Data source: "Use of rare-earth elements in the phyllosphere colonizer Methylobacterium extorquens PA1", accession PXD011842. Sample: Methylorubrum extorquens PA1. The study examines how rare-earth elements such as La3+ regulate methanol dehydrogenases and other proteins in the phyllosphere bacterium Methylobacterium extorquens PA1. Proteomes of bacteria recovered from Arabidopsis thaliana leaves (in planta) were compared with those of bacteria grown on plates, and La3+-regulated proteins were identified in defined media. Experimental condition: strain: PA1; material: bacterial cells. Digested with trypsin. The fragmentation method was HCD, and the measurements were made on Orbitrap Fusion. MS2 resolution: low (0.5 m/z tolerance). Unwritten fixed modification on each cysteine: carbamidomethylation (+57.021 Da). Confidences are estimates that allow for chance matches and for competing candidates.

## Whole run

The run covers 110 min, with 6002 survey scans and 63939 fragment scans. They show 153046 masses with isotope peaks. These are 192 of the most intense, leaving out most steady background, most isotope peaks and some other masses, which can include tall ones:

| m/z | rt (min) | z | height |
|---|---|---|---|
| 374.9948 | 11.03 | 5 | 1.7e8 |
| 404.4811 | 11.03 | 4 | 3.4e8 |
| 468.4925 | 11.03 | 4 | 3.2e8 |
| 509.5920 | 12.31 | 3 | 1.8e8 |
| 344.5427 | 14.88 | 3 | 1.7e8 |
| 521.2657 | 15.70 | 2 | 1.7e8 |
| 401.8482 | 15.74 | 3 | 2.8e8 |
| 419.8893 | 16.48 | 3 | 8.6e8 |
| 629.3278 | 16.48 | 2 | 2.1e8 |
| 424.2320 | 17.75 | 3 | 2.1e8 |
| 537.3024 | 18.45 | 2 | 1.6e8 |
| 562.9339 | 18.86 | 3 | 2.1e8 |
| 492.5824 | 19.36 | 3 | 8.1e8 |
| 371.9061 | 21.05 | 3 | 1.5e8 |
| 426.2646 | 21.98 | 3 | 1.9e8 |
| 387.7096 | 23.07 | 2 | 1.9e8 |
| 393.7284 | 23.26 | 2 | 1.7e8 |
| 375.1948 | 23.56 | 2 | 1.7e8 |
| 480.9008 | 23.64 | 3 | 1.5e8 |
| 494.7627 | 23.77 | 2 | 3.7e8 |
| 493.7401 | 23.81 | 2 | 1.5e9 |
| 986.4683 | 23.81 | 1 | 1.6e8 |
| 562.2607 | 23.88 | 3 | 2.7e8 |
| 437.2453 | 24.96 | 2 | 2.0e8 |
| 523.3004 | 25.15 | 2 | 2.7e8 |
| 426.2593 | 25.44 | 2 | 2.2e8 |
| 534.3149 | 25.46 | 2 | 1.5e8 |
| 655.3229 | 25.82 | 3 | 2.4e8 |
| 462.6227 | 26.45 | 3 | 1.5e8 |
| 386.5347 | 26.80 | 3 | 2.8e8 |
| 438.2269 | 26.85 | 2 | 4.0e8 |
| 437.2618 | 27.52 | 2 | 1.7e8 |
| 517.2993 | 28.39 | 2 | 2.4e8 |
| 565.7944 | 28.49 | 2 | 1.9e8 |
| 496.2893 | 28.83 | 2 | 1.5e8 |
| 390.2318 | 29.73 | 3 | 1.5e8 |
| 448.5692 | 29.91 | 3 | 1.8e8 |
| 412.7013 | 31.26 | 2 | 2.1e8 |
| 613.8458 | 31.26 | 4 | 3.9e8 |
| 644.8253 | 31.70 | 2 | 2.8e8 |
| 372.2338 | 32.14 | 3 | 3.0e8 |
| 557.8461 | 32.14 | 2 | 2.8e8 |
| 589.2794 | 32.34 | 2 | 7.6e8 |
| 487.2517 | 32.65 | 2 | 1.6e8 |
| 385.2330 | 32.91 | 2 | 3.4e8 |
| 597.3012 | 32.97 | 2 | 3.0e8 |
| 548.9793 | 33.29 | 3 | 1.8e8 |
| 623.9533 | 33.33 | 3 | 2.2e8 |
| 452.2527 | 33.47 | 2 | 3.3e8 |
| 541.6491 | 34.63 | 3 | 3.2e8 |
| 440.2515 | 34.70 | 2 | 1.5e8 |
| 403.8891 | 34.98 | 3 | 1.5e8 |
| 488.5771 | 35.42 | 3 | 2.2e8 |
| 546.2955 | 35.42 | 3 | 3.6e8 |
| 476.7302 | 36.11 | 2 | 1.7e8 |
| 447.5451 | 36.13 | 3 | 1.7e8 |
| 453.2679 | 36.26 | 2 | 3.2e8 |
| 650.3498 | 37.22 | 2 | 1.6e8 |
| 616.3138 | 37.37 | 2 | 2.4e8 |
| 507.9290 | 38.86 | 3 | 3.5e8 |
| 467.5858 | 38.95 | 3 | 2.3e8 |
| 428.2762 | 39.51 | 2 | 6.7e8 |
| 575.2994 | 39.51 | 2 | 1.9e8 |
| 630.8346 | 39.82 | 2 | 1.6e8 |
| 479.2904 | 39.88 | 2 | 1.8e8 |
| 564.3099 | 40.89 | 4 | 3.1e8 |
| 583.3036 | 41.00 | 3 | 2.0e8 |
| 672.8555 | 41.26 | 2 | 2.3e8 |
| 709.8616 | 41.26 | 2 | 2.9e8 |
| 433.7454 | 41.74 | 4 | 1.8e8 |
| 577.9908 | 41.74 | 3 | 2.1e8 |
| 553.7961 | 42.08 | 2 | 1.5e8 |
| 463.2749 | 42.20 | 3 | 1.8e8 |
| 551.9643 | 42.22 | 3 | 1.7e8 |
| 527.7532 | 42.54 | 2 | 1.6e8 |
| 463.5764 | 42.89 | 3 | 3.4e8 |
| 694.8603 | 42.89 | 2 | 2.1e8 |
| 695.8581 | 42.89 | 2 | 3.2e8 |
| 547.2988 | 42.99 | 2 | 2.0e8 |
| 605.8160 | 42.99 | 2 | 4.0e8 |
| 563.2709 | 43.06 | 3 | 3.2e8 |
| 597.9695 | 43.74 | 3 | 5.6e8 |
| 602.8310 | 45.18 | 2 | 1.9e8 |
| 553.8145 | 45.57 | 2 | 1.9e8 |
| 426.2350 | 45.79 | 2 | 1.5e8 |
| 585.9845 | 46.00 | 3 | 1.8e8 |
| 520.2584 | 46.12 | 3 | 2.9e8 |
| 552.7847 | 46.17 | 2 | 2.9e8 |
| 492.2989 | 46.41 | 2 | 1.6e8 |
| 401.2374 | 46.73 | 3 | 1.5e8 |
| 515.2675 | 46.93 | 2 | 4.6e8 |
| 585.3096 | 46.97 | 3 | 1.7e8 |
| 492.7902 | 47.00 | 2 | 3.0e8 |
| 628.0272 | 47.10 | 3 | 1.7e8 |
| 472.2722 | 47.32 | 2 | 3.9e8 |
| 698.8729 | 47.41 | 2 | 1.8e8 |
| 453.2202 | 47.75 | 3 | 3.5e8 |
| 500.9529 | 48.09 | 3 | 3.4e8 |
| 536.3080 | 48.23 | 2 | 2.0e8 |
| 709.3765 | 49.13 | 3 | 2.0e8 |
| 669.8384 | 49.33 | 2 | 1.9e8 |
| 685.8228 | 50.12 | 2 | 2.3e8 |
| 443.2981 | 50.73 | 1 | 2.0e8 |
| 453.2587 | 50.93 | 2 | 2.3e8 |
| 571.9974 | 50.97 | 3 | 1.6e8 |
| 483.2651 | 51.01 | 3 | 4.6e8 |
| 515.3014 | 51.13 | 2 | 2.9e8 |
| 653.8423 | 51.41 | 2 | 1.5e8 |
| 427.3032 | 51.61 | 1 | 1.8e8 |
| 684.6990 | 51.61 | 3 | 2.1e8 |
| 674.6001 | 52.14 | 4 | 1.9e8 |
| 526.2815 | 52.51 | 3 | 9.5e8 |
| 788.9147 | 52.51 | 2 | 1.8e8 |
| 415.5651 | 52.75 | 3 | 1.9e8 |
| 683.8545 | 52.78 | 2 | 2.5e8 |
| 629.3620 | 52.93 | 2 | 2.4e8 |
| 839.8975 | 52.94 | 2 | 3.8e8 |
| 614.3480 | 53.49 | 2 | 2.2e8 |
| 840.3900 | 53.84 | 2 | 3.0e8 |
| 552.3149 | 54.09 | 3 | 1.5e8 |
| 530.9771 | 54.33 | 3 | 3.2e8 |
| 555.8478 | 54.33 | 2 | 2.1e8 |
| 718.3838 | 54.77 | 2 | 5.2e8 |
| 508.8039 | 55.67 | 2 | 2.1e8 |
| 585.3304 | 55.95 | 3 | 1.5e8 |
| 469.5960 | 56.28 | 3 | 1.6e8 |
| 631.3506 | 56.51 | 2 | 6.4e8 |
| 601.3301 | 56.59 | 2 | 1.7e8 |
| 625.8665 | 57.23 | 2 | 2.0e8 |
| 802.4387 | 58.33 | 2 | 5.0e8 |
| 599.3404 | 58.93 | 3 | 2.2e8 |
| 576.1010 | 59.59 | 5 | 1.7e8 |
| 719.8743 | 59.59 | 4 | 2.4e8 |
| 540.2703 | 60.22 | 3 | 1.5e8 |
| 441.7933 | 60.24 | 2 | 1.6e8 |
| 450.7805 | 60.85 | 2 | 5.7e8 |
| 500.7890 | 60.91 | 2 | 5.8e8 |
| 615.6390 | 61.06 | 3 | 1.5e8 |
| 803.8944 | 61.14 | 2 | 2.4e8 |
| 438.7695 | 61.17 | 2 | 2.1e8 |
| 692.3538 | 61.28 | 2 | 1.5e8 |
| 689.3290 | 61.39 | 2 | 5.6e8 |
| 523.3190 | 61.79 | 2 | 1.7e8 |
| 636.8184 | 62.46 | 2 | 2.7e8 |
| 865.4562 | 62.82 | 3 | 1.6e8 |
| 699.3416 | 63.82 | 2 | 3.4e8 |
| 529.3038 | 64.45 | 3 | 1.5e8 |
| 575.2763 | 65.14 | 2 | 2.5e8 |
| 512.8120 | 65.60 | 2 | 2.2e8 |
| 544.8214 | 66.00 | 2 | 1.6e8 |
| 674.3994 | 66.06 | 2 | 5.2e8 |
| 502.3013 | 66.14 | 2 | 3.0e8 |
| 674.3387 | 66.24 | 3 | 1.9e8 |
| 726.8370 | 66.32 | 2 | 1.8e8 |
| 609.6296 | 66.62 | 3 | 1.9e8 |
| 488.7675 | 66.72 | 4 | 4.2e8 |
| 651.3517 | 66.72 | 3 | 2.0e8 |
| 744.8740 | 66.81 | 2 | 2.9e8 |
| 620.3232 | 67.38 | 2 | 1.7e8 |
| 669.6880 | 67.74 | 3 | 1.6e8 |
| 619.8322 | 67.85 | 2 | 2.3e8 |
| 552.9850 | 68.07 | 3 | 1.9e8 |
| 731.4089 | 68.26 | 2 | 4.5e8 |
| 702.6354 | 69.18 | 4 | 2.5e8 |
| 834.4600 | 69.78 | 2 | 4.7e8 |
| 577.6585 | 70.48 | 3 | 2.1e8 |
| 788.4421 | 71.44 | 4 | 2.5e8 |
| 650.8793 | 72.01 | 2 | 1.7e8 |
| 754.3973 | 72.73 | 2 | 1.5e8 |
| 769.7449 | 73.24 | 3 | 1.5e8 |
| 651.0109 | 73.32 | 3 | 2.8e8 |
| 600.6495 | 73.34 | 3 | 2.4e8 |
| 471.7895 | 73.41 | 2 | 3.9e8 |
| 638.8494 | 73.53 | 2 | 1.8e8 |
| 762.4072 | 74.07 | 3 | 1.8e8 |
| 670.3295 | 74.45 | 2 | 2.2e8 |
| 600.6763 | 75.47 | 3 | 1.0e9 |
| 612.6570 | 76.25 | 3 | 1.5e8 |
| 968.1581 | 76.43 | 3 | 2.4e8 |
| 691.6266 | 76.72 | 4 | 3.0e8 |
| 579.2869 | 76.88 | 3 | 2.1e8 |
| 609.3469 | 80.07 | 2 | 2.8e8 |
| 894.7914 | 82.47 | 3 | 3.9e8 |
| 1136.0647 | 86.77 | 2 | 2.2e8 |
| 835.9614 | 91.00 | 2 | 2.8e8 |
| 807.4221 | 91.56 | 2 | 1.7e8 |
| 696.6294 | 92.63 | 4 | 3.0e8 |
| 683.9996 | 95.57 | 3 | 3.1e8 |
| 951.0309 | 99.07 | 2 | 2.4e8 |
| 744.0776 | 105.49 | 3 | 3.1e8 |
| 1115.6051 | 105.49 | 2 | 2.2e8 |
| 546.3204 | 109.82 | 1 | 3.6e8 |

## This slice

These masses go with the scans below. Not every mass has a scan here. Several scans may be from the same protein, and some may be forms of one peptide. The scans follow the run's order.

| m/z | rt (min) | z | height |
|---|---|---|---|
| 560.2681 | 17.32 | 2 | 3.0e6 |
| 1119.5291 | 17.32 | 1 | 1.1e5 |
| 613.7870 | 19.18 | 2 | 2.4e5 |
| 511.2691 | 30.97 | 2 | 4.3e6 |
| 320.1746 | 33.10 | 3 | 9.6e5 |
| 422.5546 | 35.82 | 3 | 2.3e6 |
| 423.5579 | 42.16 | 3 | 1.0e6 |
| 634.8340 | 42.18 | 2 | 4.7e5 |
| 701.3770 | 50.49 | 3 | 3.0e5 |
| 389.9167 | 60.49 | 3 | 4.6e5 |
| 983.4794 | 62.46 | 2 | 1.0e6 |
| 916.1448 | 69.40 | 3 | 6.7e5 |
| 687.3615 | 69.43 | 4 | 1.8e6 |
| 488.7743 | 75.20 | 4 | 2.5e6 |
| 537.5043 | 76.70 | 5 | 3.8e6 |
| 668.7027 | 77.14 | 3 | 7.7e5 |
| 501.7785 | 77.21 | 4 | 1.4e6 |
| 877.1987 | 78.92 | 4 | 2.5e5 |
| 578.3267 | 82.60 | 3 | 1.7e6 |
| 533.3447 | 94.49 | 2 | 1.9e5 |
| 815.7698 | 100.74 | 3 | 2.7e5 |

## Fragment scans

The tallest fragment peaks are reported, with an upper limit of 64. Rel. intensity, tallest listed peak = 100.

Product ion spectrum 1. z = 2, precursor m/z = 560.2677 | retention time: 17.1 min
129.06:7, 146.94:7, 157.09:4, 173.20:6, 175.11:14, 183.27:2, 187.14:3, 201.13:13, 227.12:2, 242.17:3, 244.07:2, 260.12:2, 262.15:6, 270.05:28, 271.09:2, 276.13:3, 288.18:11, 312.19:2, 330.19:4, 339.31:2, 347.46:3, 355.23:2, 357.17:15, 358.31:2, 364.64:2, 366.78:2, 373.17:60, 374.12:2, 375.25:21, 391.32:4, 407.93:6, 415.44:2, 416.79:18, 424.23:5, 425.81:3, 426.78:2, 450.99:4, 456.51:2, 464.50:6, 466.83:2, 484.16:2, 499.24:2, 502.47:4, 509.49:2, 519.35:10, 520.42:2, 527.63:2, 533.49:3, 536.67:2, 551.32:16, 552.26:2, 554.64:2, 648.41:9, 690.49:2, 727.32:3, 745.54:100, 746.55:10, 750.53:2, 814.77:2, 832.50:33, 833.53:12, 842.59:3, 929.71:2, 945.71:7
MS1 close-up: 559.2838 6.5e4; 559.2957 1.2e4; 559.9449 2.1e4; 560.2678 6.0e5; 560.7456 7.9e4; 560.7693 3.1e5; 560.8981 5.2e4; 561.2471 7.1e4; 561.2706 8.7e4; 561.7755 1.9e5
Match: SSLSPEQESR (99%)
Ion assignments:
b2 or y1: 175.11
y2: 262.15
b3-H2O: 270.05
b3: 288.18
b4-H2O: 357.17
b4-H2O M+1: 358.31
y6 2+: 373.17
b4: 375.25
y3: 391.32
y7 2+: 416.79
y4-NH3: 502.47
y4: 519.35
y4 M+1: 520.42
p-H2O 2+: 551.32
y5: 648.41
y6-H2O: 727.32
y6: 745.54
y6 M+1: 746.55
y7: 832.50
y7 M+1: 833.53

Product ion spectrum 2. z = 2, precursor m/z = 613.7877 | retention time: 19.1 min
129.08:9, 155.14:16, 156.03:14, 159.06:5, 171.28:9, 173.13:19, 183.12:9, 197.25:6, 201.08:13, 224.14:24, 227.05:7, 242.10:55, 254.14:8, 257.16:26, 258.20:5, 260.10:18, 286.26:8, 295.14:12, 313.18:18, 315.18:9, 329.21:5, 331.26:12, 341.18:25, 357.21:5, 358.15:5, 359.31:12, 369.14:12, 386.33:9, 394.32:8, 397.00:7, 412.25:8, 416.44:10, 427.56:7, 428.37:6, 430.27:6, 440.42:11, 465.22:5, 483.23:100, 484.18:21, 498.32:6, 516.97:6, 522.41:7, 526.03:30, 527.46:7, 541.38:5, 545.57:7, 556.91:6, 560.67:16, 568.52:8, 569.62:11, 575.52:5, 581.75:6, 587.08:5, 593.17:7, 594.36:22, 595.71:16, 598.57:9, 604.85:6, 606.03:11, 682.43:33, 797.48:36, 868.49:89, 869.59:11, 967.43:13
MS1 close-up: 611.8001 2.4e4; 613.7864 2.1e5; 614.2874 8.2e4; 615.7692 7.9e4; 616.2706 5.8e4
Match: ASTVADAQPETH (99%)
Ion assignments:
b2: 159.06
b3-H2O: 242.10
y2: 257.16
b3: 260.10
a4: 331.26
b4-H2O: 341.18
b4: 359.31
y3: 386.33
b5-H2O: 412.25
b5: 430.27
y4-H2O: 465.22
y4: 483.23
y4 M+1: 484.18
y5-H2O: 593.17
y5-NH3: 594.36
p-H2O 2+: 604.85
y6: 682.43
y7: 797.48
y8: 868.49
y8 M+1: 869.59
y9: 967.43

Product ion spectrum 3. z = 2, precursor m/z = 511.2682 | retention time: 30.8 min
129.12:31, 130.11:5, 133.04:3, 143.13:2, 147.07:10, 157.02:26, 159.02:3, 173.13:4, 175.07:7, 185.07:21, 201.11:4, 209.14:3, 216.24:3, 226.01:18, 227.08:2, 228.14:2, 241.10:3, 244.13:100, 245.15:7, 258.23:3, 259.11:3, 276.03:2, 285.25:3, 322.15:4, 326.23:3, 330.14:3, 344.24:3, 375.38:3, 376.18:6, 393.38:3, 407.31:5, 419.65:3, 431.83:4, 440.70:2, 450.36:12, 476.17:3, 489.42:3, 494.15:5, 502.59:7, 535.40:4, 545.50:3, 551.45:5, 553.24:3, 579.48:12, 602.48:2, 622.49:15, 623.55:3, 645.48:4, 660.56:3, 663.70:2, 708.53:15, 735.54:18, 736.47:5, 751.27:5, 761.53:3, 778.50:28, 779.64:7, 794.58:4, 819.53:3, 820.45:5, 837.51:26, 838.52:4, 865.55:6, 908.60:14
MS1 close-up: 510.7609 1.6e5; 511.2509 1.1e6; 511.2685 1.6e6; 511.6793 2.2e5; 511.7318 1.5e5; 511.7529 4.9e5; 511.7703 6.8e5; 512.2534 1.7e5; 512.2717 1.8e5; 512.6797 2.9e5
Match: RSTHPNPGR (40%)
Ion assignments:
a1: 129.12
y1: 175.07
a2: 216.24
b2-H2O: 226.01
b2: 244.13
b5: 579.48
y7-NH3: 761.53
y7: 778.50
y7 M+1: 779.64
y8: 865.55

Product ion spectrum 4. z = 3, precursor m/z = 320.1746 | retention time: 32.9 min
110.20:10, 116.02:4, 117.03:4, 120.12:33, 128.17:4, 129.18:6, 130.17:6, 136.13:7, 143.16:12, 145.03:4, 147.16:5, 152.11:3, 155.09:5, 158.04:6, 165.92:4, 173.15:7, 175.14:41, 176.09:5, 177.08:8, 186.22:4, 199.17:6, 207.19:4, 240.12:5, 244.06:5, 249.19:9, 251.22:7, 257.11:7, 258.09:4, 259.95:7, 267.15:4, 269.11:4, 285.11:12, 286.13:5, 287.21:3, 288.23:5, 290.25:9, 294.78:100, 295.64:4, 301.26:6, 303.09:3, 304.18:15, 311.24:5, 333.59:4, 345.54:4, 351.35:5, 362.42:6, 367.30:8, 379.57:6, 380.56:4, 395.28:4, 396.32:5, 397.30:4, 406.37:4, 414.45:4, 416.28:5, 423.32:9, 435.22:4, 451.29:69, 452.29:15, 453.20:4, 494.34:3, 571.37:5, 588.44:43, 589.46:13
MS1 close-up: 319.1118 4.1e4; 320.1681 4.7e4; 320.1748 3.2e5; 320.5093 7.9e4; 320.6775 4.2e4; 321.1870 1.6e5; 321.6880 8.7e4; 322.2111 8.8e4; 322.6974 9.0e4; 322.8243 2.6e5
Match: LSGLHFER (99%)
Ion assignments:
imm. H: 110.20
imm. F: 120.12
y1: 175.14
b4-H2O 2+: 177.08
y4 2+: 294.78
y2: 304.18
y7 2+: 423.32
y3: 451.29
y3 M+1: 452.29
y4: 588.44
y4 M+1: 589.46

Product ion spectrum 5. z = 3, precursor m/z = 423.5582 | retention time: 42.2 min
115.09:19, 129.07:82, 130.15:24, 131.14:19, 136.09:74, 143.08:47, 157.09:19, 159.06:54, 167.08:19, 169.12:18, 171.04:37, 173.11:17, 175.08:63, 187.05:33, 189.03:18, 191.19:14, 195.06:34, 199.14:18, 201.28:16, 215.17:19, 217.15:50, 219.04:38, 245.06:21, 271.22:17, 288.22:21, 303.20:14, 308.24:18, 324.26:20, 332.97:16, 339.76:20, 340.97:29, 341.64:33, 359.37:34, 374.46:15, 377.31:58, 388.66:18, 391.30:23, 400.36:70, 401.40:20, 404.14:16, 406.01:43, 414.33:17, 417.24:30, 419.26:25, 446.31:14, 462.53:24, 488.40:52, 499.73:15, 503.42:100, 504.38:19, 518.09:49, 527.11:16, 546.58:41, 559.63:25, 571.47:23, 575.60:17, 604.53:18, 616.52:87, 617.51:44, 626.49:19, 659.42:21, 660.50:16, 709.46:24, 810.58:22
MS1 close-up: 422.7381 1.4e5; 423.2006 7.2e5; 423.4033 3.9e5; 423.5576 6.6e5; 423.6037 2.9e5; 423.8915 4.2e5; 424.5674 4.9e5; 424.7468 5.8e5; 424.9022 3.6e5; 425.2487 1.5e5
Match: TDEIGHLSGALR (99%)
Ion assignments:
y1: 175.08
b2-H2O: 199.14
b2: 217.15
y8 3+ or y2-NH3: 271.22
y2: 288.22
y3: 359.37
y7 2+: 377.31
y8 2+: 406.01
y9 2+: 462.53
y5: 503.42
y5 M+1: 504.38
y10 2+: 527.11
y6: 616.52
y6 M+1: 617.51
y8: 810.58

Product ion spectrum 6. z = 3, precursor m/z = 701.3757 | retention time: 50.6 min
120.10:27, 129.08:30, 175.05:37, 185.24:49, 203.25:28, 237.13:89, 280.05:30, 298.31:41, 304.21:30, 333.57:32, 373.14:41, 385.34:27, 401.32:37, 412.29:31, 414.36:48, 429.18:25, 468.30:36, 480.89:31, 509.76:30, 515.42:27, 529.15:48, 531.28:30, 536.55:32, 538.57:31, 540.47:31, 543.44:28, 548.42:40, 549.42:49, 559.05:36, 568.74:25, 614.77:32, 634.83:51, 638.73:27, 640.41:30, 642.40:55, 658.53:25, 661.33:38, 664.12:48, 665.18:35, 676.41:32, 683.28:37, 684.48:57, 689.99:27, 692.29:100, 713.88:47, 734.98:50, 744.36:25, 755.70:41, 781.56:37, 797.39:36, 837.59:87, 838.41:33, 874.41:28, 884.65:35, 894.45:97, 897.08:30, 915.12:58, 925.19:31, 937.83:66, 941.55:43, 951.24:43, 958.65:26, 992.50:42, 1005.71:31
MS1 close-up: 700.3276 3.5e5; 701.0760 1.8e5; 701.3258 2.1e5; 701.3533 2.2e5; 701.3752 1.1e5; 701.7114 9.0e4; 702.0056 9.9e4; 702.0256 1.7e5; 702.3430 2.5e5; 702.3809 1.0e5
Match: no peptide assigned

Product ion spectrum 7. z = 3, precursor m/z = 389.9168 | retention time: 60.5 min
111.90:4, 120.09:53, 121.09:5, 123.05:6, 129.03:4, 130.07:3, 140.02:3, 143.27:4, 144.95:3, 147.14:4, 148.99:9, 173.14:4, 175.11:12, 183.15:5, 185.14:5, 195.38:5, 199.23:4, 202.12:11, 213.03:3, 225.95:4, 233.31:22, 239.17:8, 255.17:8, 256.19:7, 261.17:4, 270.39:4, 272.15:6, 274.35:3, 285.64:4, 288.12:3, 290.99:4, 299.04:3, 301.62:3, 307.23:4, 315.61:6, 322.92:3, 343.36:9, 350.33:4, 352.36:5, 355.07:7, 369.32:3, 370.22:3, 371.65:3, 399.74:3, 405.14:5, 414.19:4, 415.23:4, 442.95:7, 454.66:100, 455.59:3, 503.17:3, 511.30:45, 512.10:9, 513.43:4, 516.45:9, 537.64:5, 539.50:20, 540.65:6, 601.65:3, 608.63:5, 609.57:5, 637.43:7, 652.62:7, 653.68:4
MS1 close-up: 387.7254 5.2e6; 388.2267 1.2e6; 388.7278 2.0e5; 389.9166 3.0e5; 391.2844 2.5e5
Match: FIVRLPVAPR (99%)
Ion assignments:
imm. F: 120.09
y1: 175.11
a2: 233.31
y2-NH3: 255.17
y3: 343.36
y8 2+: 454.66
y9 2+: 511.30
b4: 516.45
y5: 539.50
y5 M+1: 540.65
y6: 652.62

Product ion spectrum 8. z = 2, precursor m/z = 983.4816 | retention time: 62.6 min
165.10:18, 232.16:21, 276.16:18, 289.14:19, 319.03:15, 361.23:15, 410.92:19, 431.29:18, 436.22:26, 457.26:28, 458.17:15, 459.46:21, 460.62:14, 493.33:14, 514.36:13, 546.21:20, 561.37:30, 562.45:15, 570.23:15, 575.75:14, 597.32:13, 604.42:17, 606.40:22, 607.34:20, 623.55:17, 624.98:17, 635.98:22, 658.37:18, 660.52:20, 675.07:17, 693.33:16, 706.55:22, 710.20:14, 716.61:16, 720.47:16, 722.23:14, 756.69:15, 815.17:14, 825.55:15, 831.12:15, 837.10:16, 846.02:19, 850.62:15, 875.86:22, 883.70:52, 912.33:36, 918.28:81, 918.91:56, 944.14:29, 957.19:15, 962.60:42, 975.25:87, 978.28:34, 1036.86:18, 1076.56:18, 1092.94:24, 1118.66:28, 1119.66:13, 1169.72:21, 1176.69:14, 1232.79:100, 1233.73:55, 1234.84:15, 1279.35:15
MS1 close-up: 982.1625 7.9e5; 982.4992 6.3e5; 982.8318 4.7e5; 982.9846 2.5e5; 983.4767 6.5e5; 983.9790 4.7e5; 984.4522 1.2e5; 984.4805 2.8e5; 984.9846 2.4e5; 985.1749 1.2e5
Match: FQCGAGIGGPPVTYTVEGR (99%)
Ion assignments:
y2: 232.16
b2: 276.16
y3: 361.23
b3: 436.22
b4: 493.33
b5-H2O: 546.21
y5: 561.37
y5 M+1: 562.45
y7: 825.55
y17 2+: 846.02
y10: 1118.66
y10 M+1: 1119.66
y12: 1232.79
y12 M+1: 1233.73

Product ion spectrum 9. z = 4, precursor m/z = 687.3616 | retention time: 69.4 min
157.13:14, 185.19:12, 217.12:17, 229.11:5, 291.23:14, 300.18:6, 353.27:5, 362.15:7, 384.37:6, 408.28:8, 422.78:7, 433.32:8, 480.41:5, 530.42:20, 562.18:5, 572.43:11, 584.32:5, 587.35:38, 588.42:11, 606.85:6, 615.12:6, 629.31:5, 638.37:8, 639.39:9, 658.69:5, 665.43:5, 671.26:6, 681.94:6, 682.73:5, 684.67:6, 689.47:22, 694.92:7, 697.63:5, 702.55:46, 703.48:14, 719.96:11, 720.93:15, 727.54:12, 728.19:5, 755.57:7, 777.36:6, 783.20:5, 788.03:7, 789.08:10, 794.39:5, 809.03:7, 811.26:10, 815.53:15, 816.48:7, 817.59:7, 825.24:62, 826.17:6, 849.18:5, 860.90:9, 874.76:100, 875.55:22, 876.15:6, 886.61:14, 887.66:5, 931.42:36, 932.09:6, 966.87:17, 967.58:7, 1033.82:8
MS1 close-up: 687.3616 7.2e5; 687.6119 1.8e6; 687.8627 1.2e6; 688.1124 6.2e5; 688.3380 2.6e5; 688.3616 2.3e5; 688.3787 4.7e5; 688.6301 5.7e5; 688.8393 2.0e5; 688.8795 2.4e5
Match: MISDDIAVHRDNAPLVIAIDGPAASGK (99%)
Ion assignments:
y3: 291.23
y9 2+: 408.28
y5: 433.32
y6: 530.42
b5: 562.18
y7: 587.35
y7 M+1: 588.42
y8: 702.55
y8 M+1: 703.48
b13 2+: 719.96
b20 3+: 720.93
y9: 815.53
y9 M+1: 816.48
b15 2+: 825.24
b16 2+: 874.76
y10: 886.61
y10 M+1: 887.66
b17 2+: 931.42
b18 2+: 966.87

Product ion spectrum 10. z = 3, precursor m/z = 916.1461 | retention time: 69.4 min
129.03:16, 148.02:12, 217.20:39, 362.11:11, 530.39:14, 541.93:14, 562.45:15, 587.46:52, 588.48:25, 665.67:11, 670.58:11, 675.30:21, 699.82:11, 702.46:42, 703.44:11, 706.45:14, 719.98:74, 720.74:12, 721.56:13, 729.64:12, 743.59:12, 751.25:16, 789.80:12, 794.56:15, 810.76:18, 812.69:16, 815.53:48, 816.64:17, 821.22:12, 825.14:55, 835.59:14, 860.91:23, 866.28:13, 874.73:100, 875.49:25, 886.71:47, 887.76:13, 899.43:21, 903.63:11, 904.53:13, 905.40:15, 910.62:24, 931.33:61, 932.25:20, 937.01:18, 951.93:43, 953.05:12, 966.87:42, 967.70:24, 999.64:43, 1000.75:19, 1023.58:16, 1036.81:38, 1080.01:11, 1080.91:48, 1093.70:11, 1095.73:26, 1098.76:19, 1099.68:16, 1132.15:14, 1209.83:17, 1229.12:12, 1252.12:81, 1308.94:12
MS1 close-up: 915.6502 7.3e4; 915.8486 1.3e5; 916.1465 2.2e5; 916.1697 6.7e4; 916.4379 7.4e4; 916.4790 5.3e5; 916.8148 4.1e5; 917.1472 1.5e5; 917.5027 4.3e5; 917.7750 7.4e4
The same neutral mass as scan 9, in a different charge state and at about the same time. The peaks in common include scan 9's b16 2+, b17 2+, b18 2+, y6, y7, y8, y9 and y10.
Match: MISDDIAVHRDNAPLVIAIDGPAASGK (99%)
Ion assignments:
a2: 217.20
y6: 530.39
b5: 562.45
y7: 587.46
y7 M+1: 588.48
y8: 702.46
y8 M+1: 703.44
b13 2+: 719.98
y9: 815.53
y9 M+1: 816.64
b15 2+: 825.14
b16 2+: 874.73
y10: 886.71
y10 M+1: 887.76
p-H2O 3+: 910.62
b17 2+: 931.33
y19 2+: 951.93
b18 2+: 966.87
y11: 999.64
y11 M+1: 1000.75
y21 2+: 1036.81
b20 2+: 1080.91
y12: 1098.76
y12 M+1: 1099.68
b24 2+: 1229.12
y25 2+: 1252.12
y14: 1308.94

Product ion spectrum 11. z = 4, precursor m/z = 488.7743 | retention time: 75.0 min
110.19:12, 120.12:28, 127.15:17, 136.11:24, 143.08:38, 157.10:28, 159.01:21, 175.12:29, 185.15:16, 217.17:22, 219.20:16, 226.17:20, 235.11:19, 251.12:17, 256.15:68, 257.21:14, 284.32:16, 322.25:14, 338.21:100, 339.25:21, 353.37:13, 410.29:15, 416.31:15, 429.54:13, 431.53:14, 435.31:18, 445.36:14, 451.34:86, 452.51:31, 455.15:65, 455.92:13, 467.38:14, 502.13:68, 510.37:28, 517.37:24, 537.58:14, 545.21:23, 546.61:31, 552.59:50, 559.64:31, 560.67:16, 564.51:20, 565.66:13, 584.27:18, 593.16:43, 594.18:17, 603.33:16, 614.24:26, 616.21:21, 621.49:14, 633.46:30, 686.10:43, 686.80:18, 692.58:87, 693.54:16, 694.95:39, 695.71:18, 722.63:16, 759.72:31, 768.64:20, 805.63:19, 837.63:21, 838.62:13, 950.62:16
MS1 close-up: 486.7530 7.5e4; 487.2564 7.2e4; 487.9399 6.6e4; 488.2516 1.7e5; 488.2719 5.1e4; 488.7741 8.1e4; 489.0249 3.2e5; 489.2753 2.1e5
Match: LALHYGLPHLDTGLLYR (65%); alternatively LALHYGLPHLDTGLIYR (35%)
The sequence fits with Ile and with Leu.
Ion assignments (top candidate):
imm. H: 110.19
imm. Y: 136.11
a2 or y1-H2O: 157.10
y1: 175.12
b2: 185.15
y3 2+: 226.17
y2: 338.21
b4: 435.31
y3: 451.34
y3 M+1: 452.51
b9 2+: 502.13
y14 3+: 552.59
y4: 564.51
y10 2+: 593.16
y5-H2O: 603.33
b11 2+: 616.21
y5: 621.49
b13-H2O 2+: 686.10
b13 2+: 694.95
y6: 722.63
y13 2+: 759.72
b7: 768.64
y7: 837.63
y7 M+1: 838.62
y8: 950.62

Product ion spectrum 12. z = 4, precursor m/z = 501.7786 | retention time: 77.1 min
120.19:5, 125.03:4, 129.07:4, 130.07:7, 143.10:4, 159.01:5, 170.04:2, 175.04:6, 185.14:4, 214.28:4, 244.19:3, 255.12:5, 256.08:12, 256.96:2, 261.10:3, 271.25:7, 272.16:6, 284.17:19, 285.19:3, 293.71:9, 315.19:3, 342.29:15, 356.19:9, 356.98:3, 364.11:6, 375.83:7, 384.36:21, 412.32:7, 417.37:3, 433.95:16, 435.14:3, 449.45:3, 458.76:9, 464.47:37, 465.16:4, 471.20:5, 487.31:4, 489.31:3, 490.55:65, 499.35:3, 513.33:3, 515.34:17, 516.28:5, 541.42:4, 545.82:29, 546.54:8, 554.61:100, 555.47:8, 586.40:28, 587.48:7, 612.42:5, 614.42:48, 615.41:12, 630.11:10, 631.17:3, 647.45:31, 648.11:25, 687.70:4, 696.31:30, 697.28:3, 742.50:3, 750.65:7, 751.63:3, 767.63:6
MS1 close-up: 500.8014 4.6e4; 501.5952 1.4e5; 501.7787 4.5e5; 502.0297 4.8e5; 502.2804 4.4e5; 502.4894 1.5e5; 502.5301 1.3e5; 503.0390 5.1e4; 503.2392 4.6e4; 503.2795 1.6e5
Match: DRWGVPWQIVPERLPR (99%)
Ion assignments:
imm. W: 159.01
y1: 175.04
a2: 244.19
b6 2+: 356.19
y6 2+: 384.36
y7 2+: 433.95
y11 3+: 464.47
y8 2+: 490.55
b4: 515.34
b4 M+1: 516.28
y4: 541.42
y9-NH3 2+ or y9-H2O 2+: 545.82
y9 2+: 554.61
a5: 586.40
b5: 614.42
b5 M+1: 615.41
y10 2+: 647.45
y11 2+: 696.31

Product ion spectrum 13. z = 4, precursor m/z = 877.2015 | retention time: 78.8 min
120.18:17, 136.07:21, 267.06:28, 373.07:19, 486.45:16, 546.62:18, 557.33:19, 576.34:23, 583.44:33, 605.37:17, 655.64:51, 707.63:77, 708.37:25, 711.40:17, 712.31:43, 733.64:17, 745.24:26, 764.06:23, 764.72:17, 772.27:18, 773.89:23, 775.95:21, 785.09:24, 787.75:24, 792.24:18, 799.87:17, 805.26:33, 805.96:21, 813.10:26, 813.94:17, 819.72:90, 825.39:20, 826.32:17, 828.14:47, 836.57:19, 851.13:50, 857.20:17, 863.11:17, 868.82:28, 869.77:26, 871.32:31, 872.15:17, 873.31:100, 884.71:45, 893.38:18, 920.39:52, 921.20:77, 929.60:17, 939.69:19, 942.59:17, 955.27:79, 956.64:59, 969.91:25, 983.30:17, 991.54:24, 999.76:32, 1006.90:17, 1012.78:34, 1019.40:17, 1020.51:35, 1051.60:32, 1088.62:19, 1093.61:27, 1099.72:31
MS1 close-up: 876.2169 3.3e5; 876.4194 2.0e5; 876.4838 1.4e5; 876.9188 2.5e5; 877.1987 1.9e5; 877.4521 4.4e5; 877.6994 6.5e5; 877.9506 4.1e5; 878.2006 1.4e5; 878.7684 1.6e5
Match: no reliable match

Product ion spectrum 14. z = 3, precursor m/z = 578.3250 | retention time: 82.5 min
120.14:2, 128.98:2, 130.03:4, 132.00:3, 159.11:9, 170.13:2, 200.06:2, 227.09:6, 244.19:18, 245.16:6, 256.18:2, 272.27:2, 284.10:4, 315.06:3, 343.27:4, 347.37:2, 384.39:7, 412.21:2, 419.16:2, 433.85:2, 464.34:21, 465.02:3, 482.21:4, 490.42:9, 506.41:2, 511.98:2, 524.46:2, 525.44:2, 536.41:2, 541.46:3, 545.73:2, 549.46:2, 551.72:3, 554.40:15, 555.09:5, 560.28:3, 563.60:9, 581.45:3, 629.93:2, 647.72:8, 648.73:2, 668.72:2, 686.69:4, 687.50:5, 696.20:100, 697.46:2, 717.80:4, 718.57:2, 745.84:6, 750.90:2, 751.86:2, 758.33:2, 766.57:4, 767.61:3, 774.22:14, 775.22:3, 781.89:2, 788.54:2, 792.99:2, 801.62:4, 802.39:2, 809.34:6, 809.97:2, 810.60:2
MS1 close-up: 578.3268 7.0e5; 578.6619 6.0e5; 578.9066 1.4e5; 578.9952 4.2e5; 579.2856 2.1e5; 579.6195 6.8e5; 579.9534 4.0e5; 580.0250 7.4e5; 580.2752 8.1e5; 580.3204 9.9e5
Compared with scan 12, this peptide measures about 271.13 Da lighter. The peaks in common include scan 12's y4, y7 2+, y8 2+, y9 2+, y10 2+, y11 2+ and y11 3+. Shifted by that mass: scan 12's b4 to 244.19 (b2 here), b5 to 343.27 (b3 here).
Match: WGVPWQIVPERLPR (99%)
Ion assignments:
imm. W: 159.11
b2: 244.19
b3: 343.27
y7 2+: 433.85
y11 3+: 464.34
y8 2+: 490.42
y4: 541.46
y9 2+: 554.40
y10 2+: 647.72
y11 2+: 696.20
y13 2+: 774.22

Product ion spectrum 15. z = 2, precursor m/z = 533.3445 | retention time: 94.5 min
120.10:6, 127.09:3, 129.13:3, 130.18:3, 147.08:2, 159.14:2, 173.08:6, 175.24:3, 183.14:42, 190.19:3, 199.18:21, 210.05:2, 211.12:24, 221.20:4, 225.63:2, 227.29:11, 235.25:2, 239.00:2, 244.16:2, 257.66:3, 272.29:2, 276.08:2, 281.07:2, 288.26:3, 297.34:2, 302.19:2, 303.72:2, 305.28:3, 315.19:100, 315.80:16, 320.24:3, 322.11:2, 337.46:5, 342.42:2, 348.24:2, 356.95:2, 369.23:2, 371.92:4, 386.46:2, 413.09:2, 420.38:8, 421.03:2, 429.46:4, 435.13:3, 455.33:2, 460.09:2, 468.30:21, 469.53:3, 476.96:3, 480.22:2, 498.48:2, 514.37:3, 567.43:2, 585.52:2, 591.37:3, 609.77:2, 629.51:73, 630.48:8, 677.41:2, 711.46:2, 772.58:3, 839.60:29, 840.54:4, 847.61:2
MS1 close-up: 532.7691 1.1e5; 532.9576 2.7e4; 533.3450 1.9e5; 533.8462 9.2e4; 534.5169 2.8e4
Match: LLPLPPFLR (99%)
Ion assignments:
imm. F: 120.10
y1: 175.24
a2: 199.18
b2: 227.29
y2: 288.26
y5 2+: 315.19
y6 2+: 371.92
y7 2+: 420.38
y8 2+: 476.96
y4-H2O: 514.37
y5: 629.51
y5 M+1: 630.48
y7: 839.60
y7 M+1: 840.54

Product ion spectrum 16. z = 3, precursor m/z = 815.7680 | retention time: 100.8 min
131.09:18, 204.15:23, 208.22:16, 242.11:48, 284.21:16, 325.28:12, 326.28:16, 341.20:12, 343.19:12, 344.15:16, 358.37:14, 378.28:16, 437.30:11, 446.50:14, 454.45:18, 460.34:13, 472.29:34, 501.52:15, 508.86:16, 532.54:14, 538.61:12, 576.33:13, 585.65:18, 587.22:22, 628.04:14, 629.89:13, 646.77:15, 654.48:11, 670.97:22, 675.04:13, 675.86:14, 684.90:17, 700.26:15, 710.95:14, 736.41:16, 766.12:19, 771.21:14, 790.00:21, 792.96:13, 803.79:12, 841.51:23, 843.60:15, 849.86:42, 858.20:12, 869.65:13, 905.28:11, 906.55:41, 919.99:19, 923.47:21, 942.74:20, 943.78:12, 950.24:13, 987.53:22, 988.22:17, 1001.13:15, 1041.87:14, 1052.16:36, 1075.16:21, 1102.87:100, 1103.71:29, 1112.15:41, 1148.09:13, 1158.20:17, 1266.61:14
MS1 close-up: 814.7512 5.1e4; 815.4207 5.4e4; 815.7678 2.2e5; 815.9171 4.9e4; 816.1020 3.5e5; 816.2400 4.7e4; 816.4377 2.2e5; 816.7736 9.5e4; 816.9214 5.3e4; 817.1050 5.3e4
Match: LQTEYLIDLEDAVVAIRSPDGK (99%)
Ion assignments:
y2: 204.15
b2: 242.11
b3-H2O: 325.28
b3-NH3: 326.28
b3: 343.19
b4: 472.29
y15 2+ or b14-H2O 2+: 792.96
y8: 843.60
y16 2+: 849.86
y9: 942.74
y9 M+1: 943.78
y18 2+: 987.53
y19 2+: 1052.16
y20 2+: 1102.87

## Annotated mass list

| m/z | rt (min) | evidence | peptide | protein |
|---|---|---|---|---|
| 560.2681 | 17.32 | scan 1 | SSLSPEQESR | Membrane protein of uknown function UCP014873 (A0A2N9AW09) |
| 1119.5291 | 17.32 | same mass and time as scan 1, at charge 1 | SSLSPEQESR | Membrane protein of uknown function UCP014873 (A0A2N9AW09) |
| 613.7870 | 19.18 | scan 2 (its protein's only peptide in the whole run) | ASTVADAQPETH | Thermonuclease family protein (A0AAX3WNL9) (rests on one peptide) |
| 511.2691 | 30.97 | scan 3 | RSTHPNPGR (only a guess) | Pyrrolo-quinoline quinone (B7KTC9), if the peptide is right |
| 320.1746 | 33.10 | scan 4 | LSGLHFER | DUF2948 family protein (A0A1S1P4K1) |
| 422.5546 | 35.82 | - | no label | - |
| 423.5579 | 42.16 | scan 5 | TDEIGHLSGALR | histidine kinase (A0AAX3WM78) |
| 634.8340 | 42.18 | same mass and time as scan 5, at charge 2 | TDEIGHLSGALR | histidine kinase (A0AAX3WM78) |
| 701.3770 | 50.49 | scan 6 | no label | - |
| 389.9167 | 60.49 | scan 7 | FIVRLPVAPR | histidine kinase (A0AAX3WM78) |
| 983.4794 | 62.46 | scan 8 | FQCGAGIGGPPVTYTVEGR | Pyrrolo-quinoline quinone (B7KTC9) |
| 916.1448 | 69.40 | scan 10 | MISDDIAVHRDNAPLVIAIDGPAASGK | cmk |
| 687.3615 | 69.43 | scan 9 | MISDDIAVHRDNAPLVIAIDGPAASGK | cmk |
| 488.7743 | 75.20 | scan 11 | LALHYGLPHLDTGLLYR (I or L uncertain) | cmk |
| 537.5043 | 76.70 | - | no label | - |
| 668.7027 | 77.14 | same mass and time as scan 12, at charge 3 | DRWGVPWQIVPERLPR | VOC family protein (A0AAX3WEK6) |
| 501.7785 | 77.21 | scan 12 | DRWGVPWQIVPERLPR | VOC family protein (A0AAX3WEK6) |
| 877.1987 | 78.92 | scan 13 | no label | - |
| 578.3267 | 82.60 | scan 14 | WGVPWQIVPERLPR | VOC family protein (A0AAX3WEK6) |
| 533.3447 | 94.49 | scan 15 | LLPLPPFLR | recO |
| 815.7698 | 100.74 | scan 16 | LQTEYLIDLEDAVVAIRSPDGK | Membrane protein of uknown function UCP014873 (A0A2N9AW09) |

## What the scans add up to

- Scans 1 and 16: 2 peptides of Membrane protein of uknown function UCP014873 (TK0001_4944, A0A2N9AW09, Methylorubrum extorquens). These scans cover residues 32-53 and 159-168 of its 209 residues.
- Scans 5 and 7: 2 peptides of histidine kinase (KEC54_07005, A0AAX3WM78, Methylorubrum extorquens). These scans cover residues 343-354 and 596-605 of its 616 residues.
- Scans 9, 10 and 11: 2 peptides of Cytidylate kinase (cmk, A0A2N9ASR6, Methylorubrum extorquens). These scans cover residues 1-27 and 34-50 of its 222 residues.
- Scans 12 and 14: 2 peptides of VOC family protein (KEC54_27120, A0AAX3WEK6, Methylorubrum extorquens). These scans cover residues 109-124 of its 163 residues.